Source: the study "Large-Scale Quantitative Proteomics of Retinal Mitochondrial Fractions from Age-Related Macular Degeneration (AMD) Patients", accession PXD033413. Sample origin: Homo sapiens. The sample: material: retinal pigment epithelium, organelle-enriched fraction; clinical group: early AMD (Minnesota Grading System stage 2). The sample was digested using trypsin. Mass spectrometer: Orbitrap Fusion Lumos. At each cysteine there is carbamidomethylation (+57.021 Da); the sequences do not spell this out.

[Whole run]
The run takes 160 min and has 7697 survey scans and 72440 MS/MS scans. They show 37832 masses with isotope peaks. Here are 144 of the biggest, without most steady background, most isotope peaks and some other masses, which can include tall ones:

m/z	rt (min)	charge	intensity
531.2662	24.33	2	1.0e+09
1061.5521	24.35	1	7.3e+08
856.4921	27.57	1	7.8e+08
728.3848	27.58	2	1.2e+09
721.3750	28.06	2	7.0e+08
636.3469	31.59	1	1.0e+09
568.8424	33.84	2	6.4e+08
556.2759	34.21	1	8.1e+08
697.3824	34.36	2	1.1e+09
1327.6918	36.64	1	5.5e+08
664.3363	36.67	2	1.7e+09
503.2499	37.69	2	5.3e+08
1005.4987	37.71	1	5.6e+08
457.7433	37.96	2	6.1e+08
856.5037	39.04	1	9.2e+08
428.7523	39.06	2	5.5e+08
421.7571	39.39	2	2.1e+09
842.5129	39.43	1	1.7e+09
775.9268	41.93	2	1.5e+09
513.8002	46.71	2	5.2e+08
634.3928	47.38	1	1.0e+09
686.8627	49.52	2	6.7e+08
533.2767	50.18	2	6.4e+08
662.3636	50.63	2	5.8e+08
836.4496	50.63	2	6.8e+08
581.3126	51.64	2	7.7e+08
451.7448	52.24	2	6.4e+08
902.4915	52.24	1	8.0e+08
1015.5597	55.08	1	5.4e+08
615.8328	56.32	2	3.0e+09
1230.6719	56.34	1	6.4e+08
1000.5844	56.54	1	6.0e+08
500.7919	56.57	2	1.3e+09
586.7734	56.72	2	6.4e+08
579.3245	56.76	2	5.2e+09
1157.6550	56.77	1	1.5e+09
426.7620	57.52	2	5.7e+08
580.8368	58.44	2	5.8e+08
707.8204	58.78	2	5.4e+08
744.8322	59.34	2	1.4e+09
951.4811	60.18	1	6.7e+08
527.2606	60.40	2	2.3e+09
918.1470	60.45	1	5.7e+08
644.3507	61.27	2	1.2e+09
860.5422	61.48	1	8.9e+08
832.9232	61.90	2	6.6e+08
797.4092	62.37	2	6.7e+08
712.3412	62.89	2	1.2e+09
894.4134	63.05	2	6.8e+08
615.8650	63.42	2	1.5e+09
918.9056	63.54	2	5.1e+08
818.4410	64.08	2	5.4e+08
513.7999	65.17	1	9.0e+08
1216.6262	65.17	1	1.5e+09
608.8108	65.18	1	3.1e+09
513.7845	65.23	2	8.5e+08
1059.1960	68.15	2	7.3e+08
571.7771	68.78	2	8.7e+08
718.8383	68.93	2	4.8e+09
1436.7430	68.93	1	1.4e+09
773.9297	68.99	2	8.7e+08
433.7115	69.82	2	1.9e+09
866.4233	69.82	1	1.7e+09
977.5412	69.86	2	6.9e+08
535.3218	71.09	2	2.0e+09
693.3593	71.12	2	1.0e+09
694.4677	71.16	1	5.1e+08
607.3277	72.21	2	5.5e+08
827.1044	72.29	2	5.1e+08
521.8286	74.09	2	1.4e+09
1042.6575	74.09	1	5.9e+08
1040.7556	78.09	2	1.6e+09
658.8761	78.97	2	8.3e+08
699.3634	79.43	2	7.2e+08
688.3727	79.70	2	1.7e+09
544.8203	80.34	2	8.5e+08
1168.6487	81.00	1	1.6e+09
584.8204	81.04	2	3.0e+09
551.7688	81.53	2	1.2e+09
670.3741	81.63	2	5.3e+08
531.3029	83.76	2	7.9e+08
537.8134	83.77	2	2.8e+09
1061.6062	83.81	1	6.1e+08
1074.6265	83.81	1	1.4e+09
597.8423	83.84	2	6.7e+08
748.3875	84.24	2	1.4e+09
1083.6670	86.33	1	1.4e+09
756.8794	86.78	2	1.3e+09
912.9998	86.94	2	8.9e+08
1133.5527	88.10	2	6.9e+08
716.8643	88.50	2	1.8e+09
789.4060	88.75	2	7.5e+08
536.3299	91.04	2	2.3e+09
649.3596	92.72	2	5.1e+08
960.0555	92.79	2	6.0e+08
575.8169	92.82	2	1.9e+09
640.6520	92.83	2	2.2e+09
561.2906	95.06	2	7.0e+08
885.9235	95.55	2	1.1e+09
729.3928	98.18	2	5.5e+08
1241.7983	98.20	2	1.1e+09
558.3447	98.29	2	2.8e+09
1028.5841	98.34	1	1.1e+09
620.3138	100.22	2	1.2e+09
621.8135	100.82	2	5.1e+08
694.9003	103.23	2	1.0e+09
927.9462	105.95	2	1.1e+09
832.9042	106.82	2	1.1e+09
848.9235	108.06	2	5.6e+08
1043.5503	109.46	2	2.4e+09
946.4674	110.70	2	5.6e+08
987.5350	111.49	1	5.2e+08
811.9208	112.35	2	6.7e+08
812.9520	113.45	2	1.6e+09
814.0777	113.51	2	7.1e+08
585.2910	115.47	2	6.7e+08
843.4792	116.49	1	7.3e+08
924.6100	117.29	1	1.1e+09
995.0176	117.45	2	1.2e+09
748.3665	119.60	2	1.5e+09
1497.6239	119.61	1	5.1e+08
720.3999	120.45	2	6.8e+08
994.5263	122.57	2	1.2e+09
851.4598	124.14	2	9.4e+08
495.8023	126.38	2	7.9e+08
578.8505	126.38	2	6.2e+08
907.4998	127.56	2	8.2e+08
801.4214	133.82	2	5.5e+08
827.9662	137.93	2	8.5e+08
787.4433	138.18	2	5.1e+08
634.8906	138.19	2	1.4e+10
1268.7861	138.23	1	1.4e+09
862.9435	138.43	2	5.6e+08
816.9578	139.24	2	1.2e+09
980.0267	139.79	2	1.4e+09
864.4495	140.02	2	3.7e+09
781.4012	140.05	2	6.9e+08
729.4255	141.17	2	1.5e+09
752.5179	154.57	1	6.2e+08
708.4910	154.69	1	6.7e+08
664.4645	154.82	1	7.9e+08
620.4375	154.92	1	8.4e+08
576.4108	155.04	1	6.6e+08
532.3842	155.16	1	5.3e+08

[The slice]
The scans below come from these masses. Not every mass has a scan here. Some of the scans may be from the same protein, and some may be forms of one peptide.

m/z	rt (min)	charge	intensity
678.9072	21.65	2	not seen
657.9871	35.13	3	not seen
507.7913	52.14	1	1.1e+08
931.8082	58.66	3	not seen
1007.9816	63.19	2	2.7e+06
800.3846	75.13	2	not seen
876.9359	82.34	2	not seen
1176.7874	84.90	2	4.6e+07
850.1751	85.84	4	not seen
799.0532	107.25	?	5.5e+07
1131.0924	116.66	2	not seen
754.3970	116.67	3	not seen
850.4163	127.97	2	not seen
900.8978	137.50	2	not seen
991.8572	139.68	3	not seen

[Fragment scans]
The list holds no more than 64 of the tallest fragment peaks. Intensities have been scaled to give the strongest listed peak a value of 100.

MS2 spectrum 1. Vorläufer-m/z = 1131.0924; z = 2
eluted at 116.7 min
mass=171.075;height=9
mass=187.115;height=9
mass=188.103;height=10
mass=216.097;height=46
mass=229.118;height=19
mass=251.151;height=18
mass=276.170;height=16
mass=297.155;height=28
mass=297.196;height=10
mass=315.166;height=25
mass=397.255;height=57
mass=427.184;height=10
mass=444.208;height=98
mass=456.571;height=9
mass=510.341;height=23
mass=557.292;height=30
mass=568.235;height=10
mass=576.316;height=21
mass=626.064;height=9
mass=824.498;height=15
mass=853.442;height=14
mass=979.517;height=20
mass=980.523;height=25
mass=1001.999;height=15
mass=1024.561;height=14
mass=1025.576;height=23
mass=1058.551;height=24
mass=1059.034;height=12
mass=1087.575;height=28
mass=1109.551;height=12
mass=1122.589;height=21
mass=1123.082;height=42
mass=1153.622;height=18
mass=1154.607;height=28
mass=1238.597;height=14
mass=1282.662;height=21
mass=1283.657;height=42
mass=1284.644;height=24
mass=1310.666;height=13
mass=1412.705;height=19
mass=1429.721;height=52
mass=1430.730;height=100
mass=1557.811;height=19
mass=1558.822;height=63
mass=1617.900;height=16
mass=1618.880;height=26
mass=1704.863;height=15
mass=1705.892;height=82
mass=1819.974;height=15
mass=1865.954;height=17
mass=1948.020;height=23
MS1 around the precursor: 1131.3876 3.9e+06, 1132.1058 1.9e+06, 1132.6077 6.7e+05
Identified fragments: 397.255 y3, 510.341 y4, 824.498 y7, 1153.622 y10, 1282.662 y11, 1429.721 y12, 1557.811 y13, 216.097 b2, 315.166 b3, 444.208 b4, 557.292 b5, 979.517 b8, 1412.705 y12-17, 297.155 b3-18, 427.184 b4-17, 188.103 a2, 1122.589 prec-17^2+, 229.118 int. VE, 251.151 int. LH, 276.170 int. FK, 980.523 b8 M+1, 1123.082 prec-17^2+ M+1
Match: NTVEIFKFEEAENSLLHLK
Match confidence: 99%
Alternative assignments: none
Source protein: Serum paraoxonase/arylesterase 2 (PON2, Q15165)

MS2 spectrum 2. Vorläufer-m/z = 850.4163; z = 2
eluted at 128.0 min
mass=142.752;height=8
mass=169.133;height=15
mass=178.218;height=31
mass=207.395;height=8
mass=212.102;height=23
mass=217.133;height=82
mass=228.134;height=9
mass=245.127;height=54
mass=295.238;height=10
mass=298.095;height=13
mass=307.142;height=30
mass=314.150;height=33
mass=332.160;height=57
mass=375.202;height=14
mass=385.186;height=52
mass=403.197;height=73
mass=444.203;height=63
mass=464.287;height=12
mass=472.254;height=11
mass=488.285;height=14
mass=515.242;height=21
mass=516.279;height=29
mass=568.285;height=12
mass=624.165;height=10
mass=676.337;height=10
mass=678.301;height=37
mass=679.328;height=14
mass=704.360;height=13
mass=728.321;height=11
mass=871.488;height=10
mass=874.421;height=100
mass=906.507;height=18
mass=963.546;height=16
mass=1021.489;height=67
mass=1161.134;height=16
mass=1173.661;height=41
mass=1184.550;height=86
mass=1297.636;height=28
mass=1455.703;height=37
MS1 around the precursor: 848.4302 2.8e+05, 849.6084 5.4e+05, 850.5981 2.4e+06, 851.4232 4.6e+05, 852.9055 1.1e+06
Identified fragments: 307.142 y2, 444.203 y3, 515.242 y4, 678.301 y5, 874.421 y7, 1021.489 y8, 1184.550 y9, 1297.636 y10, 1455.703 y12, 245.127 b2, 332.160 b3, 403.197 b4, 516.279 b5, 314.150 b3-18, 385.186 b4-18, 217.133 a2, 375.202 a4, 488.285 a5, 298.095 int. HC, 568.285 int. PVYAH, 728.321 int. PVYAHC
Match: PFSAIYFPVYAHCK
Match confidence: 99%
Alternative assignments: none
Source protein: Electrogenic aspartate/glutamate antiporter SLC25A12, mitochondrial (SLC25A12, O75746)

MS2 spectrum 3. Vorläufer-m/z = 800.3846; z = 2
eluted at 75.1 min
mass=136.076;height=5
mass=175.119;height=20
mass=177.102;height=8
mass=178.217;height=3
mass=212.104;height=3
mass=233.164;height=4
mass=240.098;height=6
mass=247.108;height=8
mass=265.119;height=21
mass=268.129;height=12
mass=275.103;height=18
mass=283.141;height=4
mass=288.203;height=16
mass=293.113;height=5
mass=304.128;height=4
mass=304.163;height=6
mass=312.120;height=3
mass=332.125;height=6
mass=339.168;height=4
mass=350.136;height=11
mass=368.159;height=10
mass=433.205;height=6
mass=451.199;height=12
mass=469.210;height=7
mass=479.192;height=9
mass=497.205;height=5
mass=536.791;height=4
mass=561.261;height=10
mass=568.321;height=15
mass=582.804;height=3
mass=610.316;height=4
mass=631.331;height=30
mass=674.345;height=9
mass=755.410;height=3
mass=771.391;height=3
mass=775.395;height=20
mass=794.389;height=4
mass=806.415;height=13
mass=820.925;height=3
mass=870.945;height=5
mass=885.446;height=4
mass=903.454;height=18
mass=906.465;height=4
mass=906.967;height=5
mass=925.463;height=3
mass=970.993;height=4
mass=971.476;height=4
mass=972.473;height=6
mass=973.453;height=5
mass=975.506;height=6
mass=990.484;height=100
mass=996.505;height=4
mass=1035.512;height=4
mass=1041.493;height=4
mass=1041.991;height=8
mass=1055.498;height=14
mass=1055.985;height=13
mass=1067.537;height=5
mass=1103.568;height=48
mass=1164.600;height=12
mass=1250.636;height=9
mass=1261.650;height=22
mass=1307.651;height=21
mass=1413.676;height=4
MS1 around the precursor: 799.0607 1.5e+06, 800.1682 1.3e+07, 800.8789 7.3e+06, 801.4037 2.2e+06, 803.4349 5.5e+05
Identified fragments: 175.119 y1, 304.163 y2, 433.205 y3, 561.261 y4, 674.345 y5, 775.395 y6, 903.454 y7, 990.484 y8, 1103.568 y9, 1250.636 y10, 1307.651 y11, 293.113 b2, 350.136 b3, 497.205 b4, 885.446 y7-18, 972.473 y8-18, 973.453 y8-17, 275.103 b2-18, 332.125 b3-18, 479.192 b4-18, 265.119 a2, 469.210 a4, 368.159 int. YGF, 136.076 imm Y
Match: EYGFISQTLQEER
Match confidence: 99%
Alternative assignments: none
Source protein: Transmembrane and coiled-coil domain protein 3 (TMCC3, Q9ULS5)

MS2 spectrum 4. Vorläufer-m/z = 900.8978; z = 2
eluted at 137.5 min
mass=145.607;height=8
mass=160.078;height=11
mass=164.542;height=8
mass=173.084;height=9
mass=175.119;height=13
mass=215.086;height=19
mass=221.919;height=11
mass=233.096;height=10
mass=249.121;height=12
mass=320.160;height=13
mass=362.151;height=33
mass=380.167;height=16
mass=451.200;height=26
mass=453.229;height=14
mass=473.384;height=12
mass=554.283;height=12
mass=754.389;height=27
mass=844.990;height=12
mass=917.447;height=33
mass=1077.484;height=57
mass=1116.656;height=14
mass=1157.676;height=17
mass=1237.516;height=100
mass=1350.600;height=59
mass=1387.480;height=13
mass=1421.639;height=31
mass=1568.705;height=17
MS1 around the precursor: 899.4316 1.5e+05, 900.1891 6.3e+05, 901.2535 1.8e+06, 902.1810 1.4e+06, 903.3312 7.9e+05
Identified fragments: 175.119 y1, 453.229 y3, 554.283 y4, 754.389 y6, 917.447 y7, 1077.484 y8, 1237.516 y9, 1350.600 y10, 1421.639 y11, 1568.705 y12, 233.096 b2, 380.167 b3, 451.200 b4, 215.086 b2-18, 362.151 b3-18, 249.121 int. TF, 320.160 int. TFA
Match: MTFALCCYSLTFMR
Match confidence: 99%
Alternative assignments: none
Source protein: Mitochondrial pyruvate carrier 1 (MPC1, Q9Y5U8)

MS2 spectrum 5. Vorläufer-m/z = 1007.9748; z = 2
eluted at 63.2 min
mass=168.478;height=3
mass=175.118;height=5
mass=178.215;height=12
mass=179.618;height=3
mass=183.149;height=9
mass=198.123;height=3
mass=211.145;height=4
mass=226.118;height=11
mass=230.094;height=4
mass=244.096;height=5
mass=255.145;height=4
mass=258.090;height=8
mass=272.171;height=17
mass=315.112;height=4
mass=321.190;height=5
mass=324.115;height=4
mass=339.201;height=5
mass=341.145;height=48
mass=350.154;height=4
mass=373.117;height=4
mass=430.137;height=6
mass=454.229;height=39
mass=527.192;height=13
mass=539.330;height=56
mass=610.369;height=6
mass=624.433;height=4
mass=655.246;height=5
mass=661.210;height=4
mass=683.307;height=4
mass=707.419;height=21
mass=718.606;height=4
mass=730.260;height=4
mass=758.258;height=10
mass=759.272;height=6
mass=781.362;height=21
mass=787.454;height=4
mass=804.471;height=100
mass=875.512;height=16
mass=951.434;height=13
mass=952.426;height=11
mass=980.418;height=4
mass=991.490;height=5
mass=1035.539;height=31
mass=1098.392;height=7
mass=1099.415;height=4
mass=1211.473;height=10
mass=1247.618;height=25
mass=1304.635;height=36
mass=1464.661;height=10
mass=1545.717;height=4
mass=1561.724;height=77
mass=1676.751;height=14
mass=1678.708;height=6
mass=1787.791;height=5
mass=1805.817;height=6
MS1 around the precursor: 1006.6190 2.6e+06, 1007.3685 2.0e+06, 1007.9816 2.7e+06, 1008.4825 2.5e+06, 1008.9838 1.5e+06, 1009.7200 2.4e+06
Identified fragments: 175.118 y1, 272.171 y2, 539.330 y5, 610.369 y6, 707.419 y7, 804.471 y8, 875.512 y9, 1035.539 y10, 1247.618 y12, 1304.635 y13, 1464.661 y14, 1561.724 y15, 781.362 y15^2+, 1676.751 y16, 951.434 y18^2+, 211.145 b2, 339.201 b3, 454.229 b4, 980.418 b9, 1211.473 b11, 255.145 y2-17, 787.454 y8-17, 1787.791 y17-17, 321.190 b3-18, 183.149 a2, 198.123 int. PQ-28, 226.118 int. PQ, 230.094 int. PC-28, 258.090 int. PC, 315.112 int. PCG, 341.145 int. PQD, 373.117 int. DPC, 430.137 int. DPCG, 527.192 int. PCGPD, 655.246 int. PQDPCG
Match: LPQDPCGPDCAPPAPGLPR
Match confidence: 99%
Alternative assignments: none
Source protein: D(4) dopamine receptor (DRD4, P21917)

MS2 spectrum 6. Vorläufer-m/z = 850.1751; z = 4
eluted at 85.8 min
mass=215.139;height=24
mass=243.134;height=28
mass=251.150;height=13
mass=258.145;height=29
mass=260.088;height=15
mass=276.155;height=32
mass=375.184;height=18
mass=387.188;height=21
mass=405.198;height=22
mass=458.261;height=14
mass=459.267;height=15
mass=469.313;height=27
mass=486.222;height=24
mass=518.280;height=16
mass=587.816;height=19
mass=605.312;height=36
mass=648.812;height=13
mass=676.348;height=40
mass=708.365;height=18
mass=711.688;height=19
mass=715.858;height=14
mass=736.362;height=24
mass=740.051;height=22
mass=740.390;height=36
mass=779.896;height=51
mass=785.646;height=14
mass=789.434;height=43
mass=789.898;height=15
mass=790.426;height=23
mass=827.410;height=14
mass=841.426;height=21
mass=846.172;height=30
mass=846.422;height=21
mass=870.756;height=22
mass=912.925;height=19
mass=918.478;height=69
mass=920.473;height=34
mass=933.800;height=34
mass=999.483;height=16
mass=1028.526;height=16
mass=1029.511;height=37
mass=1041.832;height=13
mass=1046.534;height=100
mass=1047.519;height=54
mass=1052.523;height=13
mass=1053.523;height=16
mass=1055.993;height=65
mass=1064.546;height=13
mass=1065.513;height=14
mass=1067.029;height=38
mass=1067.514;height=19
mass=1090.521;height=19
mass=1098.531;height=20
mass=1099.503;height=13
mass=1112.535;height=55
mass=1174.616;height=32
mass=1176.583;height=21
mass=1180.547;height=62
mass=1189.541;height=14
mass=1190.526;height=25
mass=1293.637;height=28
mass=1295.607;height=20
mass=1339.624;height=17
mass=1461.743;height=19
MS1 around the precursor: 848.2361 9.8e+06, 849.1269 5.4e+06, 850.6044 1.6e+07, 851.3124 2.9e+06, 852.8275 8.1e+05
Identified fragments: 276.155 y2, 405.198 y3, 518.280 y4, 605.312 y5, 676.348 y6, 789.434 y7, 918.478 y8, 1046.534 y9, 587.816 y10^2+, 920.473 y16^2+, 740.051 y19^3+, 933.800 y24^3+, 1052.523 y27^3+, 243.134 b2, 486.222 b4, 736.362 b6, 1065.513 b9, 1180.547 b10, 1293.637 b11, 912.925 b15^2+, 1055.993 b18^2+, 1112.535 b19^2+, 1176.583 b20^2+, 827.410 b21^3+, 258.145 y2-18, 387.188 y3-18, 1028.526 y9-18, 1029.511 y9-17, 1047.519 b9-18, 215.139 a2, 708.365 a6, 251.150 int. LH, 740.390 y19^3+ M+1
Match: LEDQLHDLTDLHQHETANLKQELASIEEK
Match confidence: 99%
Alternative assignments: none
Source protein: Transmembrane and coiled-coil domain protein 3 (TMCC3, Q9ULS5)

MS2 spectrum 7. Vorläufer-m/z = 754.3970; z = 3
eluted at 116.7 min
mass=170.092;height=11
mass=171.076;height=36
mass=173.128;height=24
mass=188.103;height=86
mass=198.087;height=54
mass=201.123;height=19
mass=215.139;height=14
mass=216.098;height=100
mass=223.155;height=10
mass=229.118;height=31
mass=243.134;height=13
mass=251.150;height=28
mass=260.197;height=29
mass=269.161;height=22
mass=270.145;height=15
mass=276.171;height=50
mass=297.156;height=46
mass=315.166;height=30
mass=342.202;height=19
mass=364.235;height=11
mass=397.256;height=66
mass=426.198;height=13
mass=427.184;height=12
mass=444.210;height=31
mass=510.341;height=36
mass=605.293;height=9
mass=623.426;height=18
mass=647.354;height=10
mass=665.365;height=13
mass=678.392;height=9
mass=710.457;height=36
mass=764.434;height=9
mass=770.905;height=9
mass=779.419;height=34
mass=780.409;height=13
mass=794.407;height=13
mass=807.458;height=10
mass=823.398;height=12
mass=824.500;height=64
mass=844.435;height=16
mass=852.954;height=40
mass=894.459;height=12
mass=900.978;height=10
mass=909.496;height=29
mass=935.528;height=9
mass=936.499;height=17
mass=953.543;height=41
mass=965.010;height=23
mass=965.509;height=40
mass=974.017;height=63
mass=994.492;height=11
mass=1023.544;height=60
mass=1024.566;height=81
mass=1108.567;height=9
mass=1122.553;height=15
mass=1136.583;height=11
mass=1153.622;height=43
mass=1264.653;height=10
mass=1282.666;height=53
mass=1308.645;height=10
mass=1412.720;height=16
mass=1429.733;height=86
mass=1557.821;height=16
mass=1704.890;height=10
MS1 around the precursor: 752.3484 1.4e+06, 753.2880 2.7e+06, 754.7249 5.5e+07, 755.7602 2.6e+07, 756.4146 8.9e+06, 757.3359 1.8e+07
The same neutral mass as scan 1, in a different charge state and at about the same time. Recurring here: that scan's b4, y3, y4, y7, y10, y11, y12 and y13.
Identified fragments: 260.197 y2, 397.256 y3, 510.341 y4, 623.426 y5, 710.457 y6, 824.500 y7, 953.543 y8, 1153.622 y10, 1282.666 y11, 1429.733 y12, 1557.821 y13, 779.419 y13^2+, 1704.890 y14, 852.954 y14^2+, 909.496 y15^2+, 974.017 y16^2+, 1023.544 y17^2+, 216.098 b2, 315.166 b3, 444.210 b4, 1108.567 b9, 1308.645 b11, 935.528 y8-18, 1264.653 y11-18, 770.905 y13-17^2+, 844.435 y14-17^2+, 900.978 y15-17^2+, 965.010 y16-18^2+, 965.509 y16-17^2+, 198.087 b2-18, 297.156 b3-18, 426.198 b4-18, 427.184 b4-17, 188.103 a2, 173.128 int. TV-28, 201.123 int. TV, 215.139 int. EI-28, 223.155 int. LH-28, 229.118 int. VE, 243.134 int. EI, 251.150 int. LH, 276.171 int. FK, 342.202 int. VEI, 364.235 int. LLH
Match: NTVEIFKFEEAENSLLHLK
Match confidence: 99%
Alternative assignments: none
Source protein: Serum paraoxonase/arylesterase 2 (PON2, Q15165)

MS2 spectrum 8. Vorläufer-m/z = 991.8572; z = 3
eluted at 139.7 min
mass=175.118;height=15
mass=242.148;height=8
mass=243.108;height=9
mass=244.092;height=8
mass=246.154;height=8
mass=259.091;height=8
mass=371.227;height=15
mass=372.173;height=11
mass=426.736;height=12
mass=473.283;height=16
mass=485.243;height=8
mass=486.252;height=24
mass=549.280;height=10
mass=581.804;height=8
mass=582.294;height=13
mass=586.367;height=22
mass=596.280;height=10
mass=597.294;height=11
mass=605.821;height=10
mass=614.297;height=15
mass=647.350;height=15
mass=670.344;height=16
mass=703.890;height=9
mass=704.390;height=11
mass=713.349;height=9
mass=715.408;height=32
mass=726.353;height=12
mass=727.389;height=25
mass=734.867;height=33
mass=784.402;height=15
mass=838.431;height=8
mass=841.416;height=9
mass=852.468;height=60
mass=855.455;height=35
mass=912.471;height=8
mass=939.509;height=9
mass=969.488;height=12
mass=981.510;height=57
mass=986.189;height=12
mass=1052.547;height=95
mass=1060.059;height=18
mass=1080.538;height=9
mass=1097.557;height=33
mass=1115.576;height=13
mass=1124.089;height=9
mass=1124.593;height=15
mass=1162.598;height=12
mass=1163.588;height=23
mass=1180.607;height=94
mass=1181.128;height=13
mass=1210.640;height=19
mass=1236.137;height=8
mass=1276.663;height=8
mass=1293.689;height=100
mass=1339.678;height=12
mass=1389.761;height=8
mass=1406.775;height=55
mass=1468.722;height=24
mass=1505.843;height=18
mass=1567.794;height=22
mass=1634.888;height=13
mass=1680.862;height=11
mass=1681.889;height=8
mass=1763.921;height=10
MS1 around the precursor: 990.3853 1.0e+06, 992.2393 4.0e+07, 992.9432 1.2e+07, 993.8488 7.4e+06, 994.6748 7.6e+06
Identified fragments: 175.118 y1, 246.154 y2, 473.283 y4, 586.367 y5, 715.408 y6, 852.468 y7, 426.736 y7^2+, 981.510 y8, 1052.547 y9, 1180.607 y10, 1293.689 y11, 647.350 y11^2+, 1406.775 y12, 703.890 y12^2+, 1505.843 y13, 1634.888 y14, 1763.921 y15, 1060.059 y19^2+, 1124.089 y20^2+, 371.227 b3, 486.252 b4, 727.389 b6, 855.455 b7, 912.471 b8, 969.488 b9, 1097.557 b10, 549.280 b10^2+, 1210.640 b11, 605.821 b11^2+, 1339.678 b12, 670.344 b12^2+, 1468.722 b13, 734.867 b13^2+, 1567.794 b14, 784.402 b14^2+, 1680.862 b15, 1162.598 y10-18, 1163.588 y10-17, 581.804 y10-18^2+, 582.294 y10-17^2+, 1276.663 y11-17, 1389.761 y12-17, 1115.576 y20-17^2+, 1236.137 y22-17^2+, 597.294 b5-17, 838.431 b7-17, 1080.538 b10-17, 726.353 b13-17^2+, 986.189 prec-17^3+, 242.148 int. QL, 243.108 int. QGG, 244.092 int. DQ, 259.091 int. EE, 372.173 int. LEE, 704.390 y12^2+ M+1, 1124.593 y20^2+ M+1
Match: KLEDQLQGGQLEEVILQAEHELNLAR
Match confidence: 99%
Alternative assignments: none
Source protein: NADH dehydrogenase [ubiquinone] 1 alpha subcomplex subunit 5 (NDUFA5, Q16718)

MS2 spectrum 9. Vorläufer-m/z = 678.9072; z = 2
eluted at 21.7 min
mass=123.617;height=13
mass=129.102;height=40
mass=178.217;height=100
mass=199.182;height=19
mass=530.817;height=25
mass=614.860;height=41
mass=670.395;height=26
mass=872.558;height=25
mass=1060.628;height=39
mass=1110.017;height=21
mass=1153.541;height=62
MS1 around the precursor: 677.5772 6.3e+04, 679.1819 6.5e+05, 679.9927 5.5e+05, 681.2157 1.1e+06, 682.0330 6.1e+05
Identified fragments: 1060.628 y10, 530.817 y10^2+, 614.860 y12^2+, 872.558 b8, 129.102 y1-18, 670.395 prec-17^2+
Match: KPAPPRPKPPSGK
Match confidence: 90%
Alternative assignments: none
Source protein: Epidermal growth factor receptor substrate 15-like 1 (EPS15L1, Q9UBC2)

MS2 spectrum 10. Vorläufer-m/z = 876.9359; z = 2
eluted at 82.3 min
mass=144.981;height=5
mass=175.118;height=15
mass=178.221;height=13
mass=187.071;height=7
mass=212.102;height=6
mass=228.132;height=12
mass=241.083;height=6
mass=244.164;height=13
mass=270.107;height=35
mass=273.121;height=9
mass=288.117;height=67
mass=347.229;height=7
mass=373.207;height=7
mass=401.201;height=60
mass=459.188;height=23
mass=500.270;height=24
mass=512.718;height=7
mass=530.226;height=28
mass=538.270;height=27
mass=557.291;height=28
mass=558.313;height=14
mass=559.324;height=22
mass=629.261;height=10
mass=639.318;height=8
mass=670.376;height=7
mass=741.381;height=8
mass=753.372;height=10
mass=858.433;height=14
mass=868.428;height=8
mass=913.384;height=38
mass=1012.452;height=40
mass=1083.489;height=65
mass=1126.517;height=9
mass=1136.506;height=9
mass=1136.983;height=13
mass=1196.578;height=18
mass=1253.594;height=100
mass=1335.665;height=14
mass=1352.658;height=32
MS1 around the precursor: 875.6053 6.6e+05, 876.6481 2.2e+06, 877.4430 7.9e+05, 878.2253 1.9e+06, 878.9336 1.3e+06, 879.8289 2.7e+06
Identified fragments: 175.118 y1, 538.270 y4, 639.318 y5, 753.372 y6, 913.384 y7, 1012.452 y8, 1083.489 y9, 1196.578 y10, 1253.594 y11, 1352.658 y12, 288.117 b3, 401.201 b4, 500.270 b5, 557.291 b6, 670.376 b7, 1335.665 y12-17, 270.107 b3-18, 373.207 a4, 868.428 prec-17^2+
Match: [Formyl]-TTGLVGLAVCNTPHER
Match confidence: 80%
Alternative assignments: none
Source protein: NADH dehydrogenase [ubiquinone] 1 alpha subcomplex subunit 5 (NDUFA5, Q16718), if the peptide is right

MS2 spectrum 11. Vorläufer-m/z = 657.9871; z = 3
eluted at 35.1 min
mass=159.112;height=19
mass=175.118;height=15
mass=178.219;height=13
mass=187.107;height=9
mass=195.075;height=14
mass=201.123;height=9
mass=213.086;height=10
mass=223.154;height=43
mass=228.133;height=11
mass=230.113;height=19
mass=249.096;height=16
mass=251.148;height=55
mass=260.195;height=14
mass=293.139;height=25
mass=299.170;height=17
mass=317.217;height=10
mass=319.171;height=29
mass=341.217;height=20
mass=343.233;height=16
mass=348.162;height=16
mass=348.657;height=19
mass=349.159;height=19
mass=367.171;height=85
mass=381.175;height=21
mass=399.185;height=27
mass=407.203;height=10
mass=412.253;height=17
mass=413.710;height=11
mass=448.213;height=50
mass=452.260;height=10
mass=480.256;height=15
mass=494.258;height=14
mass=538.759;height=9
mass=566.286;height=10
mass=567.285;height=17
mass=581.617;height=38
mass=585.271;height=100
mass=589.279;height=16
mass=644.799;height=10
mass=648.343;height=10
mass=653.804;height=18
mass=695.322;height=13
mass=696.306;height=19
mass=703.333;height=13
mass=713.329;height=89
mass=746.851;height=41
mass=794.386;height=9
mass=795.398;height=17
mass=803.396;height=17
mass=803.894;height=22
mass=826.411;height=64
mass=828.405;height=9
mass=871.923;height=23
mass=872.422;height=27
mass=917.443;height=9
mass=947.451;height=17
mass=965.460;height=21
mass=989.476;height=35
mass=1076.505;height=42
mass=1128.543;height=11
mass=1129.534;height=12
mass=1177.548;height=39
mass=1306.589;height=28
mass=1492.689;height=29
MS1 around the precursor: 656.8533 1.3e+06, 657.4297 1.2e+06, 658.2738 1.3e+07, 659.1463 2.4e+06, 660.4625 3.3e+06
Identified fragments: 175.118 y1, 319.171 y3, 448.213 y4, 585.271 y5, 293.139 y5^2+, 713.329 y6, 826.411 y7, 413.710 y7^2+, 989.476 y8, 1076.505 y9, 538.759 y9^2+, 1177.548 y10, 589.279 y10^2+, 1306.589 y11, 653.804 y11^2+, 703.333 y12^2+, 1492.689 y13, 746.851 y13^2+, 803.396 y14^2+, 871.923 y15^2+, 581.617 y15^3+, 230.113 b2, 367.171 b3, 480.256 b4, 567.285 b5, 795.398 b7, 695.322 y6-18, 696.306 y6-17, 348.162 y6-18^2+, 348.657 y6-17^2+, 644.799 y11-18^2+, 794.386 y14-18^2+, 213.086 b2-17, 349.159 b3-18, 648.343 b6-18, 965.460 b9-18, 452.260 a4, 159.112 int. SV-28, 187.107 int. SV, 201.123 int. LS, 223.154 int. HL-28, 251.148 int. HL, 803.894 y14^2+ M+1, 872.422 y15^2+ M+1
Match: TQHLSVETSYLQHESGR
Match confidence: 99%
Alternative assignments: none
Source protein: Mitochondrial chaperone BCS1 (BCS1L, Q9Y276)

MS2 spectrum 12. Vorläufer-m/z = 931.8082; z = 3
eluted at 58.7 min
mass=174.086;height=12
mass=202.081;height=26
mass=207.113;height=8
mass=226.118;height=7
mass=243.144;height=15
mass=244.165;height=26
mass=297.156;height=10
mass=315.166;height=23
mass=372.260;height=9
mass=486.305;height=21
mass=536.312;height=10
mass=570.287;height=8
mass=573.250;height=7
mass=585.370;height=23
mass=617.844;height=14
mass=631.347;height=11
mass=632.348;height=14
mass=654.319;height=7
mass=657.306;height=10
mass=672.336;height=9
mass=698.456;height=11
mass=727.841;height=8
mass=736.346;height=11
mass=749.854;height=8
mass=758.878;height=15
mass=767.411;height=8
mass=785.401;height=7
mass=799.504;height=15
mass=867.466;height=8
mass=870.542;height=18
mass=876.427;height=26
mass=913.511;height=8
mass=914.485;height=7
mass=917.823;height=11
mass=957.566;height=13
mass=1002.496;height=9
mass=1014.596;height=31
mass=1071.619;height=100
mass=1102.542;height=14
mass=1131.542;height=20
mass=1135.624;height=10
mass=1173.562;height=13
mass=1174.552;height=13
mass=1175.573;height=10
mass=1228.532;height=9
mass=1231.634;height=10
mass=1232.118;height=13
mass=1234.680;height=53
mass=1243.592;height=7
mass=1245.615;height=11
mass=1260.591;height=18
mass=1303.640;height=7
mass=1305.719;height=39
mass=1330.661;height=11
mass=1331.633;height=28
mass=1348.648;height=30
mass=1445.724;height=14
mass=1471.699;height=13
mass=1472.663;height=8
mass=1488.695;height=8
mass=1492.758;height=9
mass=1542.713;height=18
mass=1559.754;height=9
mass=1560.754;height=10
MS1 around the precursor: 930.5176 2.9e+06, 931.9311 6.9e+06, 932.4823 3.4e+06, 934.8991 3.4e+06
Identified fragments: 244.165 y2, 372.260 y3, 486.305 y4, 585.370 y5, 698.456 y6, 799.504 y7, 870.542 y8, 957.566 y9, 1014.596 y10, 1071.619 y11, 536.312 y11^2+, 1234.680 y12, 617.844 y12^2+, 1305.719 y13, 767.411 y15^2+, 202.081 b2, 315.166 b3, 573.250 b5, 876.427 b7, 1173.562 b10, 1260.591 b11, 1331.633 b12, 1488.695 b13, 1559.754 b14, 1231.634 y23-17^2+, 297.156 b3-18, 657.306 b12-18^2+, 1471.699 b13-17, 736.346 b13-17^2+, 1542.713 b14-17, 174.086 a2, 243.144 int. NK, 1560.754 b14 M+1
Match: NSLEEFRPEASAR[Deamidated]AYGGSATIVNKPK
Match confidence: 90%
Alternative assignments: none
Source protein: Transmembrane and coiled-coil domain protein 3 (TMCC3, Q9ULS5)

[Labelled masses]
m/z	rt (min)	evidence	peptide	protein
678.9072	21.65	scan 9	KPAPPRPKPPSGK	EPS15L1
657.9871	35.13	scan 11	TQHLSVETSYLQHESGR	BCS1L
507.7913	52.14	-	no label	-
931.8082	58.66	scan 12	NSLEEFRPEASAR[Deamidated]AYGGSATIVNKPK	TMCC3
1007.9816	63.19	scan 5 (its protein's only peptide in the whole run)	LPQDPCGPDCAPPAPGLPR	DRD4 (rests on one peptide)
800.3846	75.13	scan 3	EYGFISQTLQEER	TMCC3
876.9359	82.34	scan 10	[Formyl]-TTGLVGLAVCNTPHER (uncertain)	NDUFA5, if the peptide is right
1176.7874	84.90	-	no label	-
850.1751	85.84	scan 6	LEDQLHDLTDLHQHETANLKQELASIEEK	TMCC3
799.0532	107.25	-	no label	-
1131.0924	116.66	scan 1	NTVEIFKFEEAENSLLHLK	PON2
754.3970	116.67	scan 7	NTVEIFKFEEAENSLLHLK	PON2
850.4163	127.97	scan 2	PFSAIYFPVYAHCK	SLC25A12
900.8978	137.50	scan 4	MTFALCCYSLTFMR	MPC1
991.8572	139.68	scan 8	KLEDQLQGGQLEEVILQAEHELNLAR	NDUFA5

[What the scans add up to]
- Scans 3, 6 and 12: 3 peptides of Transmembrane and coiled-coil domain protein 3 (TMCC3, Q9ULS5). These scans cover residues 225-250, 318-330 and 336-364 of its 477 residues.